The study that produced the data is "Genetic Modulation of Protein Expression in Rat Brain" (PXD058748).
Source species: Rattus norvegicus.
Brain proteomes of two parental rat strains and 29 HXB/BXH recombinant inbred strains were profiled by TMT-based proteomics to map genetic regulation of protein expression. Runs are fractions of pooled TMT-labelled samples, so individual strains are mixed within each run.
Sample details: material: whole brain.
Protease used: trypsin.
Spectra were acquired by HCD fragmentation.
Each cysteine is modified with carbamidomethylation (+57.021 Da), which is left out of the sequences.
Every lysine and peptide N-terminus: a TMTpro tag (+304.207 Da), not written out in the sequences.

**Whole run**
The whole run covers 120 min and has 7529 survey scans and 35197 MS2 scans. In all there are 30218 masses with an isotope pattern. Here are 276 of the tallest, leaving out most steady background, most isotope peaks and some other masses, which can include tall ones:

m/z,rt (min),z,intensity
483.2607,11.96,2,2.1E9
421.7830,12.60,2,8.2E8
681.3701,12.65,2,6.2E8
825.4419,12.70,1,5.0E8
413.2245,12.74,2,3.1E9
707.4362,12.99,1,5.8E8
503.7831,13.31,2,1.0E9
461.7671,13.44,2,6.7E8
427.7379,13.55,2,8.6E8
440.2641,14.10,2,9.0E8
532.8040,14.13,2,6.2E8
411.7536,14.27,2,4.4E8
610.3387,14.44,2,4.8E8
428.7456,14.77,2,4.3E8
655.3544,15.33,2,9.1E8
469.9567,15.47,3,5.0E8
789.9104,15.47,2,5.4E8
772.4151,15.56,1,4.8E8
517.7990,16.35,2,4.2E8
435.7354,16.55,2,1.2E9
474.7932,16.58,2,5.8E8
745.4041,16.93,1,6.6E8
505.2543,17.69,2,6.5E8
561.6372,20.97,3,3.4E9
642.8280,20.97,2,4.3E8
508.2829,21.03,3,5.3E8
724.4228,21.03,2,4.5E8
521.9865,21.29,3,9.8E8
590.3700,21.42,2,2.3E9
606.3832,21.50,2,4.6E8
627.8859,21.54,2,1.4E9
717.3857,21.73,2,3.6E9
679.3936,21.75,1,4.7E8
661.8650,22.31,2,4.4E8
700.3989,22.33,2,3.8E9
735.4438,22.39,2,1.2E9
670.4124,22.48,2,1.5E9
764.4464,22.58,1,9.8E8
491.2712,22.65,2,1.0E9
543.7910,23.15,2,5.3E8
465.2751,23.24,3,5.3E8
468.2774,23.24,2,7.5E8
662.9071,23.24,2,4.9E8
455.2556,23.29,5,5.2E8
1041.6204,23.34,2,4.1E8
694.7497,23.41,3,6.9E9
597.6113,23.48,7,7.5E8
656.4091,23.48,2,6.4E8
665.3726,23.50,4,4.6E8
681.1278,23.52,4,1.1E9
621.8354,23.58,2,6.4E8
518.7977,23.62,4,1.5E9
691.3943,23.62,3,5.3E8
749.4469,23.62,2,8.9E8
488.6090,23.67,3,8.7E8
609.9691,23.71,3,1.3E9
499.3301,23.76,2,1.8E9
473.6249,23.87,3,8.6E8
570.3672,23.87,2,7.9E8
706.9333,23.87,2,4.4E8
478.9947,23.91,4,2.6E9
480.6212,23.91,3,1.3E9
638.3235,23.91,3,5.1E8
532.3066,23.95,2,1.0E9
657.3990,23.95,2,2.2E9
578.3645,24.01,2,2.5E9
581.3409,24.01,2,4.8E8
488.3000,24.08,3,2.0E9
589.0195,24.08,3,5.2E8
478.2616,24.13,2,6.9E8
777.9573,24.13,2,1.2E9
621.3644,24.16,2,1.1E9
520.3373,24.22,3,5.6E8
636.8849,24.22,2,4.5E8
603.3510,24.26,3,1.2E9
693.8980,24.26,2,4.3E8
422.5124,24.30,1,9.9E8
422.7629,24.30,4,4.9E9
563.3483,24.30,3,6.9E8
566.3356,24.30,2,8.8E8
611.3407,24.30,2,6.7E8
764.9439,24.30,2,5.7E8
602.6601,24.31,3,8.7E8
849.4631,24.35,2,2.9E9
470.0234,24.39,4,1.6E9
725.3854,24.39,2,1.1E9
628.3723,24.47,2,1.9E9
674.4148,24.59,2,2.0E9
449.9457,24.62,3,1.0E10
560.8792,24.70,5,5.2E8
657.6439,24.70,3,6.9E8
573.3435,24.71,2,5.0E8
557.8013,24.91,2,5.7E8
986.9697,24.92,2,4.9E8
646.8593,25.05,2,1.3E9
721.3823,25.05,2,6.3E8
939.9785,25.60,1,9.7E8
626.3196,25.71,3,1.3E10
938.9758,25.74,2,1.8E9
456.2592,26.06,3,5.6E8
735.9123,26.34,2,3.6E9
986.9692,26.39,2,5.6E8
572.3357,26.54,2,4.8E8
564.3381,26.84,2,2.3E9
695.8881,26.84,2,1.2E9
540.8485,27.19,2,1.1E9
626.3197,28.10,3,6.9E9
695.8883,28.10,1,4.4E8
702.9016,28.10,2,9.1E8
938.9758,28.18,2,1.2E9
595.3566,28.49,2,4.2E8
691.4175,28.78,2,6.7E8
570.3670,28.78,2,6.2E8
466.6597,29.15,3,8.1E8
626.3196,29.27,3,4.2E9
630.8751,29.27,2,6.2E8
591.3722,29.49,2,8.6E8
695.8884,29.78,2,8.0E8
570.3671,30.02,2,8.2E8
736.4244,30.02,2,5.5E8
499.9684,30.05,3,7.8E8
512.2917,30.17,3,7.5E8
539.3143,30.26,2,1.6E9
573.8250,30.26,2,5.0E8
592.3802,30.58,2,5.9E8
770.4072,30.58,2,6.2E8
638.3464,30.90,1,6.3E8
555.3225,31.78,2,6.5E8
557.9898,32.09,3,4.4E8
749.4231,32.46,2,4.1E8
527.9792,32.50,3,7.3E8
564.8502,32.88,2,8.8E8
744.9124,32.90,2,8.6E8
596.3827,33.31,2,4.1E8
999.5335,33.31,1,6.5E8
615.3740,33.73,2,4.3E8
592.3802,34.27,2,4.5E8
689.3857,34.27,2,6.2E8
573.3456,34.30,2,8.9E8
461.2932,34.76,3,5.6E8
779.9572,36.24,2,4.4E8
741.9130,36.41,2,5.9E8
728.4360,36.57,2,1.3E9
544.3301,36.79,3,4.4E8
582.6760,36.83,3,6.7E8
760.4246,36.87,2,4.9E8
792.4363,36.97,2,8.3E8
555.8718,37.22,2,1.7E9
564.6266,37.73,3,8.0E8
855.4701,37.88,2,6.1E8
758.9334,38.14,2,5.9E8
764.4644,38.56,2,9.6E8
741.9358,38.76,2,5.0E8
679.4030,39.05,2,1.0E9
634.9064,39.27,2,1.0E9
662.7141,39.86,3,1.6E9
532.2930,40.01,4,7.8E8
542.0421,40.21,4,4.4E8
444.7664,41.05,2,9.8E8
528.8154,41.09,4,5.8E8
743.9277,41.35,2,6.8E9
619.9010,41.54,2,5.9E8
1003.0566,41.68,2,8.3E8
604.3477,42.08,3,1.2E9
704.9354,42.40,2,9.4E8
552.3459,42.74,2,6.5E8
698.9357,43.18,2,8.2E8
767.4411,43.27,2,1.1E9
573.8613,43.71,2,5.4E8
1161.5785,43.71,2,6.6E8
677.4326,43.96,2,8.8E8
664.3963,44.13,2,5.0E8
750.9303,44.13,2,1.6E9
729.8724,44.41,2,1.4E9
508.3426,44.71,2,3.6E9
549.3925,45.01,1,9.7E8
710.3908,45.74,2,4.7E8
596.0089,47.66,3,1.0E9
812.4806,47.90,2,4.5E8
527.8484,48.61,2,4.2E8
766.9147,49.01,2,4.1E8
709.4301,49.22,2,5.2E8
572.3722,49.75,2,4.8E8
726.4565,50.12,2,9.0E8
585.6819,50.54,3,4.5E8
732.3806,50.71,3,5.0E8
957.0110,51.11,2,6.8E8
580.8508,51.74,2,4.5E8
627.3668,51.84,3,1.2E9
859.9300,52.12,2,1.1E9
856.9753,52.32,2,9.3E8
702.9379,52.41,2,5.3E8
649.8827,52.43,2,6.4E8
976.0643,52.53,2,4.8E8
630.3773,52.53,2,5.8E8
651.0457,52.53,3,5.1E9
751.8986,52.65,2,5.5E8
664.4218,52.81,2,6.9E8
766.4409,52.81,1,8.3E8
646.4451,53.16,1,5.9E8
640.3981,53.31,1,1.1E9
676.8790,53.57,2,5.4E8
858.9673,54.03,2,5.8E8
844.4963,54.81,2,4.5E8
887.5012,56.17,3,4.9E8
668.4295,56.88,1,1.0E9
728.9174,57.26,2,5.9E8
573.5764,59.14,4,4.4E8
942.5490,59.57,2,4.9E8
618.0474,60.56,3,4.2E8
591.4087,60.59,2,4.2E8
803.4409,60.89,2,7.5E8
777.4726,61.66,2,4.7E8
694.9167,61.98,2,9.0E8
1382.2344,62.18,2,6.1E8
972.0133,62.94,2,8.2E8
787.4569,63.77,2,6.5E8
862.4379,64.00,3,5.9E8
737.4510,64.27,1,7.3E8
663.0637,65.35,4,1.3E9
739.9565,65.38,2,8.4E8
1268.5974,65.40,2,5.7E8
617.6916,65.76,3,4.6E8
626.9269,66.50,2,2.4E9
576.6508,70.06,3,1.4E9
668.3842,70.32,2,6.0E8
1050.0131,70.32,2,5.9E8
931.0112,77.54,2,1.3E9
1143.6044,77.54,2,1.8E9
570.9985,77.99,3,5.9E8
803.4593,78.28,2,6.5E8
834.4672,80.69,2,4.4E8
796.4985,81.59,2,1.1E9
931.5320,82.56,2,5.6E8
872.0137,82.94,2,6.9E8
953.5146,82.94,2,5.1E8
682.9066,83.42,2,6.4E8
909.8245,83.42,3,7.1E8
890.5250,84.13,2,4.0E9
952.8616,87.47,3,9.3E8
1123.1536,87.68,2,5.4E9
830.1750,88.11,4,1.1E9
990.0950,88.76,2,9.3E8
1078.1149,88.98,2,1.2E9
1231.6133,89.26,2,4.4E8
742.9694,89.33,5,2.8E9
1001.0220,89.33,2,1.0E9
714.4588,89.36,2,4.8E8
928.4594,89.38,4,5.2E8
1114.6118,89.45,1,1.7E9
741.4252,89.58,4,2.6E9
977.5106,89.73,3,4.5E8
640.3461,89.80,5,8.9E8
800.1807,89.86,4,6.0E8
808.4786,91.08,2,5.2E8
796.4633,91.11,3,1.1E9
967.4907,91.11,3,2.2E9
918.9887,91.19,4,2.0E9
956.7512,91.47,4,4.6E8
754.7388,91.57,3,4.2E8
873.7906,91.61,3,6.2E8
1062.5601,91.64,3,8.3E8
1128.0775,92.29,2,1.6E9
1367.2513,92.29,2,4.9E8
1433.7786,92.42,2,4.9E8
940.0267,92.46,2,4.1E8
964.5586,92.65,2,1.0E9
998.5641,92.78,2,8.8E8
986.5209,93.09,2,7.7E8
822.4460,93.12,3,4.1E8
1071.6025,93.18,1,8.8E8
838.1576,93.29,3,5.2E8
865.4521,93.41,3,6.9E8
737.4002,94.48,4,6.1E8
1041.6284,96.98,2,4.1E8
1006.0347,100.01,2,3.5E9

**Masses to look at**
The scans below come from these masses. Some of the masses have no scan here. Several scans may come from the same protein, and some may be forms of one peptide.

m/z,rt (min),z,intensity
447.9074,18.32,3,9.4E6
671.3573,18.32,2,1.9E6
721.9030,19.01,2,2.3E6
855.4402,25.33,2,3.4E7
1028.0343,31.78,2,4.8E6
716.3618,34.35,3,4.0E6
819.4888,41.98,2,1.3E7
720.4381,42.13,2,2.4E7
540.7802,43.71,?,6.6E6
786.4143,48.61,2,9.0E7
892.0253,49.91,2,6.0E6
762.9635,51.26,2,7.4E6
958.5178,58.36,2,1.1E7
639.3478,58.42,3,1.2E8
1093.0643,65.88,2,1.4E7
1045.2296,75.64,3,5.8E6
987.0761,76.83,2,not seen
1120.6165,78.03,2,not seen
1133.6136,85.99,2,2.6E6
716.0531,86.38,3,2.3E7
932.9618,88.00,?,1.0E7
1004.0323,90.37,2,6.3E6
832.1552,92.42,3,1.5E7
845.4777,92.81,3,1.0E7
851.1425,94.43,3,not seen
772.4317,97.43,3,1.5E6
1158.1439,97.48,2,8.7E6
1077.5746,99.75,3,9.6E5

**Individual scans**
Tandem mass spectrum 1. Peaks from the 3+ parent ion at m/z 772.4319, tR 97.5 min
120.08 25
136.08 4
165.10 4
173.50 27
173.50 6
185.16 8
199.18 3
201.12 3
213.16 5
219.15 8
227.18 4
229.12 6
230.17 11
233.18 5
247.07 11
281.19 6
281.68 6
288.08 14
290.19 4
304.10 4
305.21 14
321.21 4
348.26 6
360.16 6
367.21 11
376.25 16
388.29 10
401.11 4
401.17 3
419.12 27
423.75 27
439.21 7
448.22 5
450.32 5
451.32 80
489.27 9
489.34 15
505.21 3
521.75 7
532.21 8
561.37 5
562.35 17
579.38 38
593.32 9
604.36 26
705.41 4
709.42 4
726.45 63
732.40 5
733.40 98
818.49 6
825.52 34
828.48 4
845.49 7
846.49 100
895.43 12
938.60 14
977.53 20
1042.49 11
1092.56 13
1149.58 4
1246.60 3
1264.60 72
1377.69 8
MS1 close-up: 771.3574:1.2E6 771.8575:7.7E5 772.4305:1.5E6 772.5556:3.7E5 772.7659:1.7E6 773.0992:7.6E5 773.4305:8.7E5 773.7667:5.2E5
Peak identities: y1 at 451.32, y2 at 579.38, y2^2+ at 290.19, y3 at 726.45, y4 at 825.52, y5 at 938.60, b1 at 376.25, b2 at 489.34, b3 at 604.36, b4 at 733.40, b5 at 846.49, b6 at 977.53, b7 at 1092.56, b8 at 1149.58, b9 at 1264.60, b10 at 1377.69, y2-H2O at 561.37, y2-NH3 at 562.35, y2-NH3^2+ at 281.68, y3-NH3 at 709.42, b5-H2O at 828.48, b9-H2O at 1246.60, a1 at 348.26, a4 at 705.41, a5 at 818.49, internal IV-CO at 185.16, internal II-CO at 199.18, internal LD-CO at 201.12, internal IV at 213.16, internal II at 227.18, internal LD at 229.12, internal MD at 247.07, internal DGD at 288.08, internal MDG at 304.10, internal LMD at 360.16, internal DGDI at 401.17, internal MDGD at 419.12, immonium F at 120.08, whole tag at 305.21
Sequence: ALDELMDGDIIVFQK 99%
From: Ubiquitin carboxyl-terminal hydrolase 7 (Usp7, Q4VSI4)

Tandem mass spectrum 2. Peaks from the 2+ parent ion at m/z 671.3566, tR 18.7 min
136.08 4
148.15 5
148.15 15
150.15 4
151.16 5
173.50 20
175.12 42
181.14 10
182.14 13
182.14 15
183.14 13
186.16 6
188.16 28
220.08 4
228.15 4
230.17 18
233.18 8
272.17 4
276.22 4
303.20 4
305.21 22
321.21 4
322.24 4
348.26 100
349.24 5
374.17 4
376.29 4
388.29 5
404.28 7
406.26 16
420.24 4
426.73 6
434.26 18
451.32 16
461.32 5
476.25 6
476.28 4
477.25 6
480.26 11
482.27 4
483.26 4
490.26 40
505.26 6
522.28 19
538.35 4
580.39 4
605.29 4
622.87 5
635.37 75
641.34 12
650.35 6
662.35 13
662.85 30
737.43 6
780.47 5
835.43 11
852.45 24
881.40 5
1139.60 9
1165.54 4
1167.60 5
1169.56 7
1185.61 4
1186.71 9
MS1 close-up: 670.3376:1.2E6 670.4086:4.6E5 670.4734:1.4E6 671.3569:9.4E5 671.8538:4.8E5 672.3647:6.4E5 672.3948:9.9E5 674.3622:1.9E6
Peak identities: y1 at 175.12, y4 at 490.26, y5 at 605.29, y7 at 881.40, b1 at 461.32, b3 at 737.43, b4 at 852.45, b4^2+ at 426.73, b7 at 1167.60, y3-NH3 at 374.17, b4-NH3 at 835.43, a2 at 580.39, a7 at 1139.60, p-H2O^2+ at 662.35, p-NH3^2+ at 662.85, whole tag at 305.21
Sequence: RFEDVSER 85%; another sequence or form 15%
From: Glutathione synthetase (Gss, P46413)

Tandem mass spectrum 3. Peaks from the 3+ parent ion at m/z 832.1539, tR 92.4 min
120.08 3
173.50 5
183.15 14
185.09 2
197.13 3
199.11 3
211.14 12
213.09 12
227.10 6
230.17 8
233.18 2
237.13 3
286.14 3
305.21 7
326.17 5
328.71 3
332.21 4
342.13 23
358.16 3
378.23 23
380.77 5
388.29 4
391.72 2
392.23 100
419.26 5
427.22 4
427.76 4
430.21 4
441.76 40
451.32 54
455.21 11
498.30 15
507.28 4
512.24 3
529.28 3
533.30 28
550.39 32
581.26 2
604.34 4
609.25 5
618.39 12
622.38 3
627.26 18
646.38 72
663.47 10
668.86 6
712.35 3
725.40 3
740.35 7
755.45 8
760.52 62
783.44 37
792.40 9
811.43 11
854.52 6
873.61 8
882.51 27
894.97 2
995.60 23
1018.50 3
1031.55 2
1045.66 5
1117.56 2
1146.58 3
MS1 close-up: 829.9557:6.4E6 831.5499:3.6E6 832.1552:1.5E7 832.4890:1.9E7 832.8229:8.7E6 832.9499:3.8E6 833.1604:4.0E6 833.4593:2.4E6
Peak identities: y1 at 451.32, y2 at 550.39, y3 at 663.47, y4 at 760.52, y4^2+ at 380.77, y5 at 873.61, y7 at 1045.66, b1 at 419.26, b2 at 533.30, b3 at 646.38, b4 at 783.44, b4^2+ at 392.23, b5 at 882.51, b5^2+ at 441.76, b6 at 995.60, b6^2+ at 498.30, b8^2+ at 604.34, b9^2+ at 668.86, b10^2+ at 725.40, b12^2+ at 811.43, a3 at 618.39, a4 at 755.45, a5 at 854.52, internal LP-CO at 183.15, internal PD-CO at 185.09, internal LP at 211.14, internal PD at 213.09, internal HV at 237.13, internal LGD at 286.14, internal LPD at 326.17, internal PDE at 342.13, internal DEL at 358.16, internal LPDE at 455.21, internal PDELG at 512.24, internal PDELGD at 627.26, whole tag at 305.21
Sequence: NNLHVLPDELGDLPLVK 99%
From: Leucine rich repeats and calponin homology domain containing 2 (Lrch2, A0ABK0LZI9)

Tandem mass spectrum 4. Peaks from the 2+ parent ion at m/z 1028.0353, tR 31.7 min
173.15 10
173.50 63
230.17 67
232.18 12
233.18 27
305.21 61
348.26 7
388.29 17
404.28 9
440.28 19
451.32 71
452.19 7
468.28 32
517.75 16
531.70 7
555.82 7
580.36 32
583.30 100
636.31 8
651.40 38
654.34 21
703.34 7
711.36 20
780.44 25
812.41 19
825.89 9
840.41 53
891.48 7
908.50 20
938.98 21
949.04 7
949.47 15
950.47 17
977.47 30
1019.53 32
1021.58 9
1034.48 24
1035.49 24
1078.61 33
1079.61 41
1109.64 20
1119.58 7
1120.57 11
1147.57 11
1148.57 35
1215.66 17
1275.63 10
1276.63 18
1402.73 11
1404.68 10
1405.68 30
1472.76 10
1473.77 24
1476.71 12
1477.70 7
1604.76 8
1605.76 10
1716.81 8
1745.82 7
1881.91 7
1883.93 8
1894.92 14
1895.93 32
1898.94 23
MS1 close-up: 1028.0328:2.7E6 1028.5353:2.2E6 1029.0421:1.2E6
Peak identities: y1 at 451.32, y2 at 580.36, y3 at 651.40, y4 at 780.44, y5 at 908.50, y6 at 1021.58, y7 at 1078.61, y8 at 1215.66, y11 at 1472.76, b1 at 468.28, b2 at 583.30, b3 at 654.34, b4 at 711.36, b5 at 840.41, b6 at 977.47, b7 at 1034.48, b7^2+ at 517.75, b8 at 1147.57, b9 at 1275.63, b10 at 1404.68, b12 at 1604.76, y5-NH3 at 891.48, a1 at 440.28, a5 at 812.41, a6 at 949.47, a8 at 1119.58, p-NH3^2+ at 1019.53, whole tag at 305.21, a6 M+1 at 950.47, b7 M+1 at 1035.49, y7 M+1 at 1079.61, b12 M+1 at 1605.76
Sequence: YDAGEHGLQEAEK 99%
From: Ubiquitin carboxyl-terminal hydrolase 7 (Usp7, Q4VSI4)

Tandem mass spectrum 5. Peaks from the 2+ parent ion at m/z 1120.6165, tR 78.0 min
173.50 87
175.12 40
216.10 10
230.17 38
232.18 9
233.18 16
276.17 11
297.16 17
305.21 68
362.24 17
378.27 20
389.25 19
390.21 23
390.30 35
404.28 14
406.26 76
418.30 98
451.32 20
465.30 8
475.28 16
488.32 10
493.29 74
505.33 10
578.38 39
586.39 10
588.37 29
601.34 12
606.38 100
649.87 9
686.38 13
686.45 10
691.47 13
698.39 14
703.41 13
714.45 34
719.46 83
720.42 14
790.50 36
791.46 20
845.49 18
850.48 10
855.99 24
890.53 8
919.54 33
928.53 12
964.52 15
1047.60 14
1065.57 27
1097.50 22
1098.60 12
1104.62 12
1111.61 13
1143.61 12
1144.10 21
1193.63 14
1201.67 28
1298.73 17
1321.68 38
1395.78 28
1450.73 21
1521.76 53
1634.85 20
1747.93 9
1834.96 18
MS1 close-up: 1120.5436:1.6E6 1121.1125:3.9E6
Peak identities: y1 at 175.12, y2 at 276.17, y3 at 389.25, y4 at 488.32, y6 at 703.41, y7 at 850.48, y8 at 964.52, y9 at 1065.57, y10 at 1193.63, y11 at 1321.68, y12 at 1450.73, y13 at 1521.76, y14 at 1634.85, y15 at 1747.93, y16 at 1834.96, b1 at 406.26, b2 at 493.29, b3 at 606.38, b4 at 719.46, b5 at 790.50, b6 at 919.54, b7 at 1047.60, y6-NH3 at 686.38, b2-H2O at 475.28, b3-H2O at 588.37, a1 at 378.27, a2 at 465.30, a3 at 578.38, a4 at 691.47, p-H2O^2+ at 1111.61, internal TN at 216.10, whole tag at 305.21
Sequence: TSLIAEQQTNFNTVLTR 99%
From: RB1-inducible coiled-coil protein 1 (Rb1cc1, D3ZHK4)

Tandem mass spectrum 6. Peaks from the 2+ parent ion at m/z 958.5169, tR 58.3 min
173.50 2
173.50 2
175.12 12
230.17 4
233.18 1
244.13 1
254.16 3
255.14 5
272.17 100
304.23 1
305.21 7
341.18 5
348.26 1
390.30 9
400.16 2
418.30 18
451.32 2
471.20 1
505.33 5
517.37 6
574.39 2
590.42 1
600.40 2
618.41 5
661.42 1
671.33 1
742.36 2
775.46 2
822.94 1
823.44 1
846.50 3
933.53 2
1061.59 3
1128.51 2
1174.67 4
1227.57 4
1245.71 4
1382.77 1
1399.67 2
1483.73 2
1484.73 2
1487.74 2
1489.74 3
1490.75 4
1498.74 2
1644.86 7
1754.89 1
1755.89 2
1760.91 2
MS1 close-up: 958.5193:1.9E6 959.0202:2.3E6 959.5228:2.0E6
Peak identities: y1 at 175.12, y2 at 272.17, y5 at 671.33, y6 at 742.36, y13 at 1399.67, y14 at 1498.74, b1 at 418.30, b2 at 517.37, b3 at 574.39, b4 at 661.42, b5 at 775.46, b6 at 846.50, b7 at 933.53, b8 at 1061.59, b9 at 1174.67, b10 at 1245.71, b11 at 1382.77, b13 at 1644.86, b13^2+ at 822.94, y2-H2O at 254.16, y2-NH3 at 255.14, a1 at 390.30, internal VGS at 244.13, internal HFD at 400.16, internal AHFD at 471.20, whole tag at 305.21, b13^2+ M+1 at 823.44
Sequence: IVGSNASQLAHFDPR 99%
From: Glycerol-3-phosphate dehydrogenase [NAD(+)], cytoplasmic (Gpd1, O35077)

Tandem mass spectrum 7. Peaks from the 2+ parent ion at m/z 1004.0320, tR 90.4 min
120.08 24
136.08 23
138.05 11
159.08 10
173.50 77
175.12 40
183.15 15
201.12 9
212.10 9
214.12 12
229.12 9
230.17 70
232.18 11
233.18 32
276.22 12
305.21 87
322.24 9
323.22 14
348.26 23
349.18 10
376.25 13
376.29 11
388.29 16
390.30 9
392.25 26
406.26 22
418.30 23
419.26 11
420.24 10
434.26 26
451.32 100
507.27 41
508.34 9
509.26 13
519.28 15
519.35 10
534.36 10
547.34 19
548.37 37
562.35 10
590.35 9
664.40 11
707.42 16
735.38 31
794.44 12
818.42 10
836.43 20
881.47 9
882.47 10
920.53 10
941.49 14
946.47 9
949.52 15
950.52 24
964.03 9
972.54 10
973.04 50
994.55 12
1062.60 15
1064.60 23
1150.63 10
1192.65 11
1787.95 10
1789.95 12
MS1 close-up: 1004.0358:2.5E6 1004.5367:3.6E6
Peak identities: y1 at 451.32, b1 at 392.25, b2 at 507.27, b4 at 735.38, b5 at 836.43, b6 at 949.52, b7 at 1062.60, y4-CH4SO at 794.44, y5-CH4SO at 881.47, y6-CH4SO at 994.55, b5-H2O at 818.42, whole tag at 305.21, y5-CH4SO M+1 at 882.47
Sequence: SDLDTLLSM(+15.99)EMK 65%; SDLDTLLSMEM(+15.99)K 30%
Positional isomers that this scan does not fully resolve.
From: Engulfment and cell motility 2 (Elmo2, A0A8I6G6K9)

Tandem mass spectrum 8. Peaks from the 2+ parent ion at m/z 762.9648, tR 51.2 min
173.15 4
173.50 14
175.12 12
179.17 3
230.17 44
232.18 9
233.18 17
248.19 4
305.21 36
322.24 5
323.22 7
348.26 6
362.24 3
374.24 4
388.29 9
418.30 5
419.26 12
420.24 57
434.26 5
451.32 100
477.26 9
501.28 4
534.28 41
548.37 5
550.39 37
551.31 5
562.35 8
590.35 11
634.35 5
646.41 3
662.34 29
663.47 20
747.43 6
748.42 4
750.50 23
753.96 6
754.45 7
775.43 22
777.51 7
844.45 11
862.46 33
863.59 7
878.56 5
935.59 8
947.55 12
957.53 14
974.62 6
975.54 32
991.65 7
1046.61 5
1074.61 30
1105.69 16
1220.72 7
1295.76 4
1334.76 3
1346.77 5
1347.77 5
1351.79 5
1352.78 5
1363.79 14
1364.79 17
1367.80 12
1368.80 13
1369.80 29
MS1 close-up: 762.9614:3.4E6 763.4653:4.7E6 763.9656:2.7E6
Peak identities: y1 at 451.32, y2 at 550.39, y3 at 663.47, y4 at 750.50, y5 at 863.59, y6 at 991.65, b1 at 419.26, b2 at 534.28, b3 at 662.34, b4 at 775.43, b5 at 862.46, b6 at 975.54, b7 at 1074.61, y6-NH3 at 974.62, b5-H2O at 844.45, b6-H2O at 957.53, a3 at 634.35, a4 at 747.43, a6 at 947.55, a7 at 1046.61, p-H2O^2+ at 753.96, p-NH3^2+ at 754.45, whole tag at 305.21
Sequence: NDQLSLVK 99%
From: GRIP and coiled-coil domain-containing protein 2 (Gcc2, D3ZZL9)

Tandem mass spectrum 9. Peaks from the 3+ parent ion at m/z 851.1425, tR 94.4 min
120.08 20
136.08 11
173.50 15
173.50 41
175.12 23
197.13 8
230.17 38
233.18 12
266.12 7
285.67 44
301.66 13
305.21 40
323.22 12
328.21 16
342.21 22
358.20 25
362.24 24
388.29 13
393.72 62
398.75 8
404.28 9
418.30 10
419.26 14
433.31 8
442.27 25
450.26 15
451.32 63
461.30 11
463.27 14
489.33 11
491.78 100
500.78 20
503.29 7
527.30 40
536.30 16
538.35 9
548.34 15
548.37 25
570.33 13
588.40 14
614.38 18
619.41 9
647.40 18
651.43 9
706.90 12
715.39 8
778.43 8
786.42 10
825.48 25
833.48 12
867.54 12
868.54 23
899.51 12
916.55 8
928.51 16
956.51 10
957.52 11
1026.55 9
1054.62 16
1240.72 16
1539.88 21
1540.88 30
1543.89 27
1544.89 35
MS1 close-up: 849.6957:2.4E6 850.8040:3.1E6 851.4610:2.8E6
Peak identities: y1 at 451.32, y2 at 614.38, y4 at 825.48, y7 at 1026.55, b1 at 442.27, b2^2+ at 301.66, b3 at 715.39, b3^2+ at 358.20, b4 at 786.42, b4^2+ at 393.72, b5 at 899.51, b5^2+ at 450.26, b6^2+ at 500.78, b7^2+ at 536.30, b10^2+ at 706.90, y1-H2O at 433.31, b6-H2O^2+ at 491.78, b7-H2O^2+ at 527.30, immonium Y at 136.08, whole tag at 305.21
Sequence: HCLALTALLDLGGSPNYK 99%
From: SH3 and multiple ankyrin repeat domains protein 1 (Shank1, Q9WV48)

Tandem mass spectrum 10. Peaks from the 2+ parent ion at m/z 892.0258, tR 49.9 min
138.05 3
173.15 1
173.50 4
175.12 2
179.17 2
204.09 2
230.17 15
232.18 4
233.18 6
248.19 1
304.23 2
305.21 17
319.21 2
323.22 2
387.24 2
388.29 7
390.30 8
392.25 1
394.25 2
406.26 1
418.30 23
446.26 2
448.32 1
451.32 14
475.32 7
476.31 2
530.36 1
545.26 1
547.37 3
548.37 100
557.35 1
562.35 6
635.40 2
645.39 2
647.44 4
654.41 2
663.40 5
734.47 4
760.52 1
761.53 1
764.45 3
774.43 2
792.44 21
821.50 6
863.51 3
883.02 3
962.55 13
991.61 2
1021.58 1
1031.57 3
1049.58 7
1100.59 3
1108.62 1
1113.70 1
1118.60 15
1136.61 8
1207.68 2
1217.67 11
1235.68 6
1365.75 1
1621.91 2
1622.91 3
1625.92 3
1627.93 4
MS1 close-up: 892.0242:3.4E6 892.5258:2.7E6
Peak identities: y1 at 451.32, y2 at 548.37, y3 at 647.44, y4 at 734.47, y5 at 821.50, y7 at 991.61, y11 at 1365.75, b1 at 418.30, b2 at 475.32, b3 at 562.35, b4 at 663.40, b5 at 792.44, b7 at 962.55, b8 at 1049.58, b9 at 1136.61, b10 at 1235.68, y2-H2O at 530.36, b4-H2O at 645.39, b5-H2O at 774.43, b8-H2O at 1031.57, b9-H2O at 1118.60, b10-H2O at 1217.67, a1 at 390.30, a4 at 635.40, a5 at 764.45, a8 at 1021.58, a9 at 1108.62, a10 at 1207.68, p-H2O^2+ at 883.02, whole tag at 305.21
Sequence: LGSTEVASSVPK 99%
From: YTH domain-containing family protein (Ythdf2, Q1JU70)

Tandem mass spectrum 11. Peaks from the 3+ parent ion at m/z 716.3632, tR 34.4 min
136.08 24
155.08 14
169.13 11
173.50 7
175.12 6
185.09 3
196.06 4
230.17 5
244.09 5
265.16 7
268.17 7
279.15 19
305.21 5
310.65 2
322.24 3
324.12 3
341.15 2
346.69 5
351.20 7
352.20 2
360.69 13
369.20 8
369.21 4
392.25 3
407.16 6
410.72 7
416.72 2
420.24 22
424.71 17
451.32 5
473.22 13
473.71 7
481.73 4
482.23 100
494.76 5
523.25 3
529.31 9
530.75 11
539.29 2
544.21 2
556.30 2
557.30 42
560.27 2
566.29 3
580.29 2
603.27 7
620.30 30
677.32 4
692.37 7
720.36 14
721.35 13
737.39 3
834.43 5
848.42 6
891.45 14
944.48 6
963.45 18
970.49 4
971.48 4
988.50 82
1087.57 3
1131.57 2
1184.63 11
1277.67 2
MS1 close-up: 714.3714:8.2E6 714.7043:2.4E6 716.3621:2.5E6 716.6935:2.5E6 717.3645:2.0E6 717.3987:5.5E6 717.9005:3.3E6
Peak identities: y1 at 175.12, y5 at 523.25, y6 at 620.30, y6^2+ at 310.65, y7 at 721.35, y8 at 834.43, y9 at 891.45, y10 at 988.50, y10^2+ at 494.76, y11 at 1087.57, y12 at 1184.63, b1 at 420.24, b2 at 557.30, b2^2+ at 279.15, b3 at 720.36, b3^2+ at 360.69, b4 at 848.42, b4^2+ at 424.71, b5 at 963.45, b5^2+ at 482.23, b6^2+ at 530.75, b7^2+ at 580.29, y6-NH3 at 603.27, y10-H2O at 970.49, y10-NH3 at 971.48, b2-H2O at 539.29, b5-H2O^2+ at 473.22, b5-NH3^2+ at 473.71, a1 at 392.25, a2 at 529.31, a3 at 692.37, internal PG at 155.08, internal PS at 185.09, internal QD at 244.09, internal PGI at 268.17, internal QDP at 341.15, internal PVPG at 351.20, internal PGIT at 369.21, internal YQD at 407.16, internal HYQD at 544.21, immonium Y at 136.08, whole tag at 305.21
Sequence: DHYQDPVPGITPSSSSR 99%
From: SPT6 homolog, histone chaperone and transcription elongation factor (Supt6h, F1LR36)

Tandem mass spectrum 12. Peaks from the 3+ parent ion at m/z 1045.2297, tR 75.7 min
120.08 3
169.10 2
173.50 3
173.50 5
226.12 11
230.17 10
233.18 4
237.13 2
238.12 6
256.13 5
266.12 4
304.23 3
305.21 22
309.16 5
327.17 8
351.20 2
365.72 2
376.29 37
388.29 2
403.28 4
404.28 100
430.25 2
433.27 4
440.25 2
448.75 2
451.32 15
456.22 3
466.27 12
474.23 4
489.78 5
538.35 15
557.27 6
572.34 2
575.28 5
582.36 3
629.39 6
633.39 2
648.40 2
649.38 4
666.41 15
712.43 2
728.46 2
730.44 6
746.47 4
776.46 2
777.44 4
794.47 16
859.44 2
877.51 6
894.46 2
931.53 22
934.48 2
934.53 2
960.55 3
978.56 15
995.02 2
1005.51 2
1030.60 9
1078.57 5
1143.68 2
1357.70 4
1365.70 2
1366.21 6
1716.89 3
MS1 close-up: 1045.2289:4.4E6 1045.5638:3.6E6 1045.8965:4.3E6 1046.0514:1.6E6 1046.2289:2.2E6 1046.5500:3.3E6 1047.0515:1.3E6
Peak identities: y1 at 451.32, y2 at 538.35, y3 at 666.41, y4 at 794.47, y5 at 931.53, y5^2+ at 466.27, y6 at 1030.60, y7 at 1143.68, y7^2+ at 572.34, y13 at 1716.89, y14^2+ at 894.46, y18^2+ at 1078.57, y23^2+ at 1365.70, b1 at 404.28, b3 at 629.39, b4 at 730.44, b5 at 877.51, b6 at 978.56, y3-H2O at 648.40, y3-NH3 at 649.38, y4-H2O at 776.46, y4-NH3 at 777.44, b4-H2O at 712.43, b6-H2O at 960.55, a1 at 376.29, internal PA at 169.10, internal PQ at 226.12, internal VH at 237.13, internal PAS-H2O at 238.12, internal PAS at 256.13, internal HQ at 266.12, internal PQT-H2O at 309.16, internal PQT at 327.17, internal PASLA at 440.25, internal PQTF at 474.23, internal PQTFT at 575.28, immonium F at 120.08, whole tag at 305.21, y23^2+ M+1 at 1366.21
Sequence: VPQTFTPASLASGEGNEIVHQQSK 99%
From: Protein transport protein sec16 (Sec16a, A0A8I5ZTA3)

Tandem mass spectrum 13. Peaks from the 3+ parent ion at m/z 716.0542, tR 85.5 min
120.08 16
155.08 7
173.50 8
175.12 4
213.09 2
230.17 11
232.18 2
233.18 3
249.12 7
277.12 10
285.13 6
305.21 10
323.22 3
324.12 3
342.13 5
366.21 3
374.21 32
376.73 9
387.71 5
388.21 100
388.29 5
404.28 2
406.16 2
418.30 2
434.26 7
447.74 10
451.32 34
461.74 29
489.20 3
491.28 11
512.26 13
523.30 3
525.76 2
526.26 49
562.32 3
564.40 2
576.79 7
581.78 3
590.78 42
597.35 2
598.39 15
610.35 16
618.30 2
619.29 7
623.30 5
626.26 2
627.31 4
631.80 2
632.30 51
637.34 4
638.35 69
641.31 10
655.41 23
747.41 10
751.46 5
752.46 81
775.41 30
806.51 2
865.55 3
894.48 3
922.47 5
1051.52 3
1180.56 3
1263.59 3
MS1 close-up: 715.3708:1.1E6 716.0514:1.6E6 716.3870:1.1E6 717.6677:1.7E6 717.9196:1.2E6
Peak identities: y1 at 451.32, y2 at 598.39, y3 at 655.41, y4 at 752.46, y4^2+ at 376.73, y5 at 865.55, b1 at 434.26, b2 at 491.28, b3 at 638.35, b4 at 775.41, b4^2+ at 388.21, b5 at 922.47, b5^2+ at 461.74, b6 at 1051.52, b6^2+ at 526.26, b7 at 1180.56, b7^2+ at 590.78, b8^2+ at 641.31, b7-H2O^2+ at 581.78, b8-H2O at 1263.59, b8-H2O^2+ at 632.30, a3 at 610.35, a4 at 747.41, a5 at 894.48, internal PG at 155.08, internal FE-CO at 249.12, internal FE at 277.12, internal FH at 285.13, internal FEE at 406.16, immonium F at 120.08, whole tag at 305.21
Sequence: EGFHFEETLPGFK 99%
From: RCG40012, isoform CRA_a (Pgm2l1, A6I6M0)

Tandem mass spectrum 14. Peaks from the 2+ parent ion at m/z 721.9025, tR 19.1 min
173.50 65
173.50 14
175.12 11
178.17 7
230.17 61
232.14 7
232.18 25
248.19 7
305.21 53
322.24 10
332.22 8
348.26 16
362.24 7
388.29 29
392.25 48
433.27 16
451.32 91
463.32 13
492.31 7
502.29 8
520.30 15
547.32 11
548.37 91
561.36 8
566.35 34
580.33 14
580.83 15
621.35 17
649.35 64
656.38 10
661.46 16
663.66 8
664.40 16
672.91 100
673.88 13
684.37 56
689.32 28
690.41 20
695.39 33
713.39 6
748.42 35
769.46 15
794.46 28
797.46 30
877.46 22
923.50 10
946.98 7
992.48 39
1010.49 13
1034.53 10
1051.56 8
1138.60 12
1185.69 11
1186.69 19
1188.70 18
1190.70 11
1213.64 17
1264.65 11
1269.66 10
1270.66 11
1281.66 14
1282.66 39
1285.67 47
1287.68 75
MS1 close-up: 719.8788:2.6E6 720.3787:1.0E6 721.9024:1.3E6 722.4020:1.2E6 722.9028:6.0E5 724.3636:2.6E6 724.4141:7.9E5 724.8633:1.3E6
Peak identities: y1 at 451.32, y2 at 566.35, y3 at 695.39, y4 at 794.46, y5 at 923.50, y6 at 1051.56, b1 at 392.25, b2 at 520.30, b3 at 649.35, b4 at 748.42, b5 at 877.46, b6 at 992.48, y6-NH3 at 1034.53, b2-H2O at 502.29, a2 at 492.31, a3 at 621.35, p-NH3^2+ at 713.39, whole tag at 305.21
Sequence: SQEVEDK 99%
From: Kinesin-1 heavy chain (Kif5b, Q2PQA9) (or a close relative)

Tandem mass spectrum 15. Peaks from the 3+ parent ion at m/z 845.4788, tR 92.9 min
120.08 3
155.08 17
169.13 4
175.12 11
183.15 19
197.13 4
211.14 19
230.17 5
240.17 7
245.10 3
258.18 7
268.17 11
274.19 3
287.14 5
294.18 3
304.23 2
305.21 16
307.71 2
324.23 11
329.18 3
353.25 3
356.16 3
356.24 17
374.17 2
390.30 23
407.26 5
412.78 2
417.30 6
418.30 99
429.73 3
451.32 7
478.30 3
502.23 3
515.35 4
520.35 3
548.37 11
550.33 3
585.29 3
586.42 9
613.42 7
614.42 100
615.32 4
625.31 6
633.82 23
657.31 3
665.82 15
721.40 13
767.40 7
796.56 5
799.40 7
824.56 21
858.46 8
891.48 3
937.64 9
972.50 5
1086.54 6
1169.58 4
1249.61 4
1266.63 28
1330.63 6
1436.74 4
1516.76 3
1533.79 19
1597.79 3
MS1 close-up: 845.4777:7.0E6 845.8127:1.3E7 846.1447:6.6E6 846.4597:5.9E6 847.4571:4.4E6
Peak identities: y1 at 175.12, y2 at 274.19, y4 at 550.33, y6 at 721.40, y7 at 858.46, y7^2+ at 429.73, y8 at 972.50, y9 at 1086.54, y11 at 1330.63, y11^2+ at 665.82, y14 at 1597.79, y14^2+ at 799.40, b1 at 418.30, b2 at 515.35, b3 at 614.42, b5 at 824.56, b6 at 937.64, y10-CH4SO at 1169.58, y11-CH4SO at 1266.63, y11-CH4SO^2+ at 633.82, y11-NH3^2+ at 657.31, y13-CH4SO at 1436.74, y14-CH4SO at 1533.79, y14-CH4SO^2+ at 767.40, a1 at 390.30, a3 at 586.42, a5 at 796.56, internal PG at 155.08, internal PV-CO at 169.13, internal PI-CO at 183.15, internal PV at 197.13, internal PI at 211.14, internal PM(+15.99) at 245.10, internal LPG at 268.17, internal PVP at 294.18, internal PIL at 324.23, internal PVPI at 407.26, internal PILPG at 478.30, internal PVPIL at 520.35, whole tag at 305.21
Sequence: IPVPILPGLPM(+15.99)NNHGNYIVR 99%
From: Electron transfer flavoprotein-ubiquinone oxidoreductase, mitochondrial (Etfdh, Q6UPE1)

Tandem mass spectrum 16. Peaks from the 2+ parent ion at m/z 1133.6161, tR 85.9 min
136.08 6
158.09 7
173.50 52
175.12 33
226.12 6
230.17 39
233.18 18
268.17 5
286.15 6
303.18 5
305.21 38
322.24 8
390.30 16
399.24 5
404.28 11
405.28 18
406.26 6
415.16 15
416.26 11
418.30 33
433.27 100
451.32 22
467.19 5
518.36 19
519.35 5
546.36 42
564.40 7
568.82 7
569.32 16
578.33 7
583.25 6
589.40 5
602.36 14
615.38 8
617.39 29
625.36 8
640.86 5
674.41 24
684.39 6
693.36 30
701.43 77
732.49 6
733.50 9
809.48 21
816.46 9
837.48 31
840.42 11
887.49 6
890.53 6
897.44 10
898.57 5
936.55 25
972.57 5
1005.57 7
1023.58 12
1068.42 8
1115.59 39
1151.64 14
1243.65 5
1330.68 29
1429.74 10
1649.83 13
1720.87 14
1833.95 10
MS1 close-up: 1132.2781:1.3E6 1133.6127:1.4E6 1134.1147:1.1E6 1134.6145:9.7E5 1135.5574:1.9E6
Peak identities: y1 at 175.12, y2 at 303.18, y3 at 416.26, y5 at 602.36, y6 at 701.43, y7 at 816.46, y8 at 887.49, y10 at 1115.59, y11 at 1243.65, y12 at 1330.68, y13 at 1429.74, y15 at 1649.83, y16 at 1720.87, y17 at 1833.95, b1 at 433.27, b2 at 546.36, b3 at 617.39, b4 at 674.41, b5 at 837.48, b6 at 936.55, b7 at 1023.58, b8 at 1151.64, y1-NH3 at 158.09, y2-NH3 at 286.15, y3-NH3 at 399.24, b7-H2O at 1005.57, a1 at 405.28, a2 at 518.36, a3 at 589.40, a5 at 809.48, internal QP at 226.12, internal PMAD at 415.16, immonium Y at 136.08, whole tag at 305.21
Sequence: QIAGYVSQPMADVSVLQR 99%
From: Engulfment and cell motility 2 (Elmo2, A0A8I6G6K9)

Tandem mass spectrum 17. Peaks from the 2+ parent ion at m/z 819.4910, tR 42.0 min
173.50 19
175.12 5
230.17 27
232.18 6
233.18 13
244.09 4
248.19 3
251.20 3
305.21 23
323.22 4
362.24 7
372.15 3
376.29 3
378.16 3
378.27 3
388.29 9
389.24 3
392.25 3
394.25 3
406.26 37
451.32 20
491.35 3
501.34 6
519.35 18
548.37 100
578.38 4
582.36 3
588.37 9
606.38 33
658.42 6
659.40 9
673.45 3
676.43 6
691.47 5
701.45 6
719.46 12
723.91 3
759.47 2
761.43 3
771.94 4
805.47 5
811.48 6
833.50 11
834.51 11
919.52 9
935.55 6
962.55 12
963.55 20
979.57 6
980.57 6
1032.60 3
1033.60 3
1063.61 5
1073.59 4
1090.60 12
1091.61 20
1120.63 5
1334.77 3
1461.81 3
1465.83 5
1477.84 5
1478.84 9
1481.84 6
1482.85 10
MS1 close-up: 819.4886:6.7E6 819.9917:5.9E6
Peak identities: y1 at 451.32, y2 at 548.37, y3 at 676.43, y4 at 805.47, y5 at 919.52, y6 at 1032.60, b1 at 406.26, b2 at 519.35, b3 at 606.38, b4 at 719.46, b5 at 833.50, b6 at 962.55, b7 at 1090.60, y3-H2O at 658.42, y3-NH3 at 659.40, b2-H2O at 501.34, b3-H2O at 588.37, b4-H2O at 701.45, a1 at 378.27, a2 at 491.35, a3 at 578.38, a4 at 691.47, internal NE at 244.09, internal NEQ at 372.15, whole tag at 305.21, b5 M+1 at 834.51, y6 M+1 at 1033.60
Sequence: TLSINEQPK 99%
From: Sterile alpha motif domain containing 9 like (Samd9l, A0A8I6AKY8)

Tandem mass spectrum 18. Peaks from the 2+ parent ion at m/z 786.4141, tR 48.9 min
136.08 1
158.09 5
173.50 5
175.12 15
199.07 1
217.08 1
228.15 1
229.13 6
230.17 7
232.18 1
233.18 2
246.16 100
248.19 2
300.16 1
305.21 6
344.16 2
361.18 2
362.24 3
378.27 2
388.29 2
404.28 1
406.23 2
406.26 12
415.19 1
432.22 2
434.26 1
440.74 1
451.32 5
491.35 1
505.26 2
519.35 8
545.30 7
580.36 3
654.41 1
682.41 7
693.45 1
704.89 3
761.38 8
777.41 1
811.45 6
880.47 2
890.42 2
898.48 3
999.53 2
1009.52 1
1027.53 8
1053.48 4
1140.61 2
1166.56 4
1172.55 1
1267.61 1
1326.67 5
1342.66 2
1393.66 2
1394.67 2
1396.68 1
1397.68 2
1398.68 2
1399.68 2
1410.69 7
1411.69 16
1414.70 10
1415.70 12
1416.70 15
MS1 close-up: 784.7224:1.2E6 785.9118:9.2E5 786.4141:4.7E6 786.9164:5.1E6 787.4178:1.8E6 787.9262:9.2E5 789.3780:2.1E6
Peak identities: y1 at 175.12, y2 at 246.16, y3 at 361.18, y4 at 432.22, y5 at 545.30, y7 at 761.38, y8 at 890.42, y9 at 1053.48, y10 at 1166.56, b1 at 406.26, b2 at 519.35, b3 at 682.41, b4 at 811.45, b5 at 898.48, b6 at 1027.53, b7 at 1140.61, b9 at 1326.67, y1-NH3 at 158.09, y2-H2O at 228.15, y2-NH3 at 229.13, y3-NH3 at 344.16, y4-NH3 at 415.19, b5-H2O at 880.47, b6-H2O at 1009.52, a1 at 378.27, a2 at 491.35, a3 at 654.41, a6 at 999.53, p-H2O^2+ at 777.41, internal ES-H2O at 199.07, internal ES at 217.08, internal LAD at 300.16, immonium Y at 136.08, whole tag at 305.21
Sequence: TLYESELADAR 99%
From: Lamin B2 (Lmnb2, D3ZLC1)

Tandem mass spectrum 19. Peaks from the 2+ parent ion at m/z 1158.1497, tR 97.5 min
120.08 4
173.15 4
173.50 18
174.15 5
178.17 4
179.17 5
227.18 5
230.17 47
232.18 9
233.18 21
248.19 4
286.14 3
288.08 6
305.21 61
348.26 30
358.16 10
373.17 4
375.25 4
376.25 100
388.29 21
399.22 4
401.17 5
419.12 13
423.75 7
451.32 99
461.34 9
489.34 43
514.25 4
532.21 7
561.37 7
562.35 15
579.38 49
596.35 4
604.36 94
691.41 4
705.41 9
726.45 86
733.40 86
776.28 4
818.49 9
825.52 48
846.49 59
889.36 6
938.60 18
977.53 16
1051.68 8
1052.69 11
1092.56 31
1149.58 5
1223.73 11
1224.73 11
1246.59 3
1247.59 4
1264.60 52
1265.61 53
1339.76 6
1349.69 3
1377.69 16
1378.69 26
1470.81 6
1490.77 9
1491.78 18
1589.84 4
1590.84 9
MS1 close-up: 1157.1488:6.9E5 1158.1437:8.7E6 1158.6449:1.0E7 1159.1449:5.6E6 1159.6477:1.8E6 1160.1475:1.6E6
Same neutral mass as scan 1, in a different charge state and at about the same time. Recurring here: that scan's b8, b9, b10, y1, y2, y3, y4 and y5.
Peak identities: y1 at 451.32, y2 at 579.38, y3 at 726.45, y4 at 825.52, y5 at 938.60, y6 at 1051.68, y8 at 1223.73, b1 at 376.25, b2 at 489.34, b3 at 604.36, b4 at 733.40, b5 at 846.49, b6 at 977.53, b7 at 1092.56, b8 at 1149.58, b9 at 1264.60, b10 at 1377.69, b11 at 1490.77, b12 at 1589.84, y2-H2O at 561.37, y2-NH3 at 562.35, b9-H2O at 1246.59, a1 at 348.26, a2 at 461.34, a4 at 705.41, a5 at 818.49, a10 at 1349.69, internal II at 227.18, internal GDI at 286.14, internal DGD at 288.08, internal LDE at 358.16, internal GDII at 399.22, internal DGDI at 401.17, internal MDGD at 419.12, immonium F at 120.08, whole tag at 305.21, y8 M+1 at 1224.73, b9-H2O M+1 at 1247.59, b9 M+1 at 1265.61, b10 M+1 at 1378.69
Sequence: ALDELMDGDIIVFQK 90%
From: Ubiquitin carboxyl-terminal hydrolase 7 (Usp7, Q4VSI4)

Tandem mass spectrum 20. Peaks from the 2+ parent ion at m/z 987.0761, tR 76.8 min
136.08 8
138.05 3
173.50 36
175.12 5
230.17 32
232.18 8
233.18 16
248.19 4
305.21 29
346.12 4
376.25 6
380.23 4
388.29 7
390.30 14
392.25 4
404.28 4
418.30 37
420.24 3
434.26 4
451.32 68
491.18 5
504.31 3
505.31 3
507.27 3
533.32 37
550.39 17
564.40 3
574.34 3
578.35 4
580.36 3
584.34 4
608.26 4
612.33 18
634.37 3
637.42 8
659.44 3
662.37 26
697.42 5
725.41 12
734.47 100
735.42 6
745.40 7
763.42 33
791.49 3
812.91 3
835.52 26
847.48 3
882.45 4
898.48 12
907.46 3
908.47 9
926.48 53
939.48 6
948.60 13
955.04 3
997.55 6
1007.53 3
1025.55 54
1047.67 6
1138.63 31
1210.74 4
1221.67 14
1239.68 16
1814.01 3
Peak identities: y1 at 451.32, y2 at 550.39, y3 at 637.42, y4 at 734.47, y5 at 835.52, y6 at 948.60, y7 at 1047.67, y8 at 1210.74, b1 at 418.30, b2 at 533.32, b3 at 662.37, b4 at 763.42, b5 at 926.48, b6 at 1025.55, b7 at 1138.63, b8 at 1239.68, b4-H2O at 745.40, b5-H2O at 908.47, b6-H2O at 1007.53, b8-H2O at 1221.67, a1 at 390.30, a3 at 634.37, a4 at 735.42, a5 at 898.48, a6 at 997.55, internal DET at 346.12, immonium Y at 136.08, whole tag at 305.21
Sequence: IDETYVLTPSVK 99%
From: Midasin (Mdn1, A0A0G2K9L9)

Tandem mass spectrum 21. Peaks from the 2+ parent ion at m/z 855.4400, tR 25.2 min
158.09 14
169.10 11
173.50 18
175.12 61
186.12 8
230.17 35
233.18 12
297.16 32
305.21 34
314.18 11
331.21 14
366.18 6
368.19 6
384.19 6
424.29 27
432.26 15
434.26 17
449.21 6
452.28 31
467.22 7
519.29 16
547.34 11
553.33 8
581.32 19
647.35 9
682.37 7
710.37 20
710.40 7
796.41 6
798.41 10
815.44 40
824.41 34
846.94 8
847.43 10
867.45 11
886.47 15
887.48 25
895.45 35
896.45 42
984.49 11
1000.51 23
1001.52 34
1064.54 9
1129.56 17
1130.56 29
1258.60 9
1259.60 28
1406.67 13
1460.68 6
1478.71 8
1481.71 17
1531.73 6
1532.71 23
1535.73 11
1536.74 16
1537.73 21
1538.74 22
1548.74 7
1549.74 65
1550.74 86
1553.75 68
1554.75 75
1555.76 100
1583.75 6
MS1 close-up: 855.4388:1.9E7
Peak identities: y1 at 175.12, y3 at 331.21, y4 at 432.26, y5 at 519.29, y6 at 647.35, y8 at 815.44, y9 at 886.47, y10 at 1000.51, y11 at 1129.56, y12 at 1258.60, b1 at 452.28, b2 at 581.32, b3 at 710.37, b4 at 824.41, b5 at 895.45, y1-NH3 at 158.09, y3-NH3 at 314.18, y8-NH3 at 798.41, a1 at 424.29, a2 at 553.33, a3 at 682.37, a4 at 796.41, a5 at 867.45, internal PAQ at 297.16, internal APAQ at 368.19, internal PAQS at 384.19, whole tag at 305.21
Sequence: FEENAPAQSTGVR 99%
From: F-actin monooxygenase (Mical3, A0A8I6A4K7)

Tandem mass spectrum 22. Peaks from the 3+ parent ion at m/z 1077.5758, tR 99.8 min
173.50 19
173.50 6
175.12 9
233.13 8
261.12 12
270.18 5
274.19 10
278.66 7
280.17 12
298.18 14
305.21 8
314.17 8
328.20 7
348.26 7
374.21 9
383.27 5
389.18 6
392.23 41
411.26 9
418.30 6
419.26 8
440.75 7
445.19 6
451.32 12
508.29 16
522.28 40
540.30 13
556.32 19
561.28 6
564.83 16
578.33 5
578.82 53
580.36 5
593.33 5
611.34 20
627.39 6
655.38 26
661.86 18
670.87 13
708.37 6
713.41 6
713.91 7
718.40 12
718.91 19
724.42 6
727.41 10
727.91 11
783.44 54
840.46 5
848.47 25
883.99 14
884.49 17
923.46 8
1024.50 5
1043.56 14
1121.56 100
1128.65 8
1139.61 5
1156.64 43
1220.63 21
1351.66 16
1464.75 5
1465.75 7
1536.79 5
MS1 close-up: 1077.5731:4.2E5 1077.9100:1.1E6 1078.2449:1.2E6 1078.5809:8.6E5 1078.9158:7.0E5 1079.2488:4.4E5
Peak identities: y1 at 175.12, y2 at 274.19, y6 at 708.37, y8 at 923.46, y9 at 1024.50, y10 at 1121.56, y10^2+ at 561.28, y11 at 1220.63, y12 at 1351.66, y13 at 1464.75, b1 at 419.26, b2 at 556.32, b2^2+ at 278.66, b3 at 655.38, b3^2+ at 328.20, b4 at 783.44, b4^2+ at 392.23, b5^2+ at 440.75, b6 at 1043.56, b6^2+ at 522.28, b7 at 1156.64, b7^2+ at 578.82, b9^2+ at 670.87, b10^2+ at 727.41, b12^2+ at 848.47, b13^2+ at 883.99, b7-NH3 at 1139.61, b9-H2O^2+ at 661.86, b10-H2O^2+ at 718.40, a3 at 627.39, a7 at 1128.65, internal PY-CO at 233.13, internal PY at 261.12, internal IPS-H2O at 280.17, internal IPS at 298.18, internal LEA at 314.17, internal PYI at 374.21, internal QPY at 389.18, internal IPSI at 411.26, internal PSILE at 540.30, internal PSILEA at 611.34, whole tag at 305.21, b10-H2O^2+ M+1 at 718.91, b10^2+ M+1 at 727.91, b13^2+ M+1 at 884.49, y13 M+1 at 1465.75
Sequence: NHVQPYIPSILEALMVPTSQGFTEVR 99%
From: Protein Niban 2 (Niban2, B4F7E8)

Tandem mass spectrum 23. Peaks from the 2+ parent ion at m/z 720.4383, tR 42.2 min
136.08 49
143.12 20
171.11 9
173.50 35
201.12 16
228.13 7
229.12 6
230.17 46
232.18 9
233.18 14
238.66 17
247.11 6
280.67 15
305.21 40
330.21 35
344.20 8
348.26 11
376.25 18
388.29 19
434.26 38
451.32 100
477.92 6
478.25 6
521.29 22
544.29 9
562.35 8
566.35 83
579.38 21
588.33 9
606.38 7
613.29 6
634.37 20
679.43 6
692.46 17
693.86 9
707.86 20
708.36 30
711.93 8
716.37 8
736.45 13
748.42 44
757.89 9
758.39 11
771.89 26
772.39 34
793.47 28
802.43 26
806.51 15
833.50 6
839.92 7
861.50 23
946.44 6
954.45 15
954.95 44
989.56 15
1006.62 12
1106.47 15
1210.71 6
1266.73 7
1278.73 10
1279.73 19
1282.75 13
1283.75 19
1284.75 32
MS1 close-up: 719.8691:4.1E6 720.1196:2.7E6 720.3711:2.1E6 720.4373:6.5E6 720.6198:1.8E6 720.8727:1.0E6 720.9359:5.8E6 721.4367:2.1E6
Peak identities: y1 at 451.32, y2 at 579.38, y3 at 692.46, y4 at 806.51, y6 at 1006.62, b1 at 434.26, b2 at 521.29, b3 at 634.37, b4 at 748.42, b5 at 861.50, b6 at 989.56, y2-NH3 at 562.35, a3 at 606.38, a5 at 833.50, p-NH3^2+ at 711.93, whole tag at 305.21
Sequence: ESLNLQK 99%
From: Epidermal growth factor receptor pathway substrate 15 (Eps15, A0A8I5YC99)

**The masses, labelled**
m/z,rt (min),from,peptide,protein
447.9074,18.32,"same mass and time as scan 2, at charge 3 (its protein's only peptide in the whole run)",RFEDVSER,Gss (rests on one peptide)
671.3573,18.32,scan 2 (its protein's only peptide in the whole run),RFEDVSER,Gss (rests on one peptide)
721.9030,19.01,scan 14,SQEVEDK,Kif5b (or a close relative)
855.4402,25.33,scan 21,FEENAPAQSTGVR,Mical3
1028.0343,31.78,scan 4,YDAGEHGLQEAEK,Usp7
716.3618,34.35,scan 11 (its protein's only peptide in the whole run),DHYQDPVPGITPSSSSR,Supt6h (rests on one peptide)
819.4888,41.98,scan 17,TLSINEQPK,Samd9l
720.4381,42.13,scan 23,ESLNLQK,Eps15
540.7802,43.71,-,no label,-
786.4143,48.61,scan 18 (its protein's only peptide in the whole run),TLYESELADAR,Lmnb2 (rests on one peptide)
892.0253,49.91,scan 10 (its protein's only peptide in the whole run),LGSTEVASSVPK,Ythdf2 (rests on one peptide)
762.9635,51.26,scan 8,NDQLSLVK,Gcc2
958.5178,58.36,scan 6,IVGSNASQLAHFDPR,Gpd1
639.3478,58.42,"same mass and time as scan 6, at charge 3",IVGSNASQLAHFDPR,Gpd1
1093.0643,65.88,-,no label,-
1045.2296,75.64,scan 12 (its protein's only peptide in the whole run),VPQTFTPASLASGEGNEIVHQQSK,Sec16a (rests on one peptide)
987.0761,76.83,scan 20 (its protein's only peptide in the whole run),IDETYVLTPSVK,Mdn1 (rests on one peptide)
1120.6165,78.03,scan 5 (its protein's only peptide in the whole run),TSLIAEQQTNFNTVLTR,Rb1cc1 (rests on one peptide)
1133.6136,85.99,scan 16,QIAGYVSQPMADVSVLQR,Elmo2
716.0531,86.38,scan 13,EGFHFEETLPGFK,Pgm2l1
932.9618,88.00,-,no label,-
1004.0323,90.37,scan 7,SDLDTLLSM(+15.99)EMK (site uncertain),Elmo2
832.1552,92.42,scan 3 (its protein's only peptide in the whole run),NNLHVLPDELGDLPLVK,Lrch2 (rests on one peptide)
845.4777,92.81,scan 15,IPVPILPGLPM(+15.99)NNHGNYIVR,Etfdh
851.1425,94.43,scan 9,HCLALTALLDLGGSPNYK,Shank1
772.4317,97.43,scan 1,ALDELMDGDIIVFQK,Usp7
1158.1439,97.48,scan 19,ALDELMDGDIIVFQK,Usp7
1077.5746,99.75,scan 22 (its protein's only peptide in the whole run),NHVQPYIPSILEALMVPTSQGFTEVR,Niban2 (rests on one peptide)

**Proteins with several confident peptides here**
- Scans 1, 4 and 19: 2 peptides of Ubiquitin carboxyl-terminal hydrolase 7 (Usp7, Q4VSI4). These scans cover residues 380-392 and 757-771 of its 1103 residues.
- Scans 7 and 16: 2 peptides of Engulfment and cell motility 2 (Elmo2, A0A8I6G6K9). These scans cover residues 189-206 and 691-702 of its 734 residues.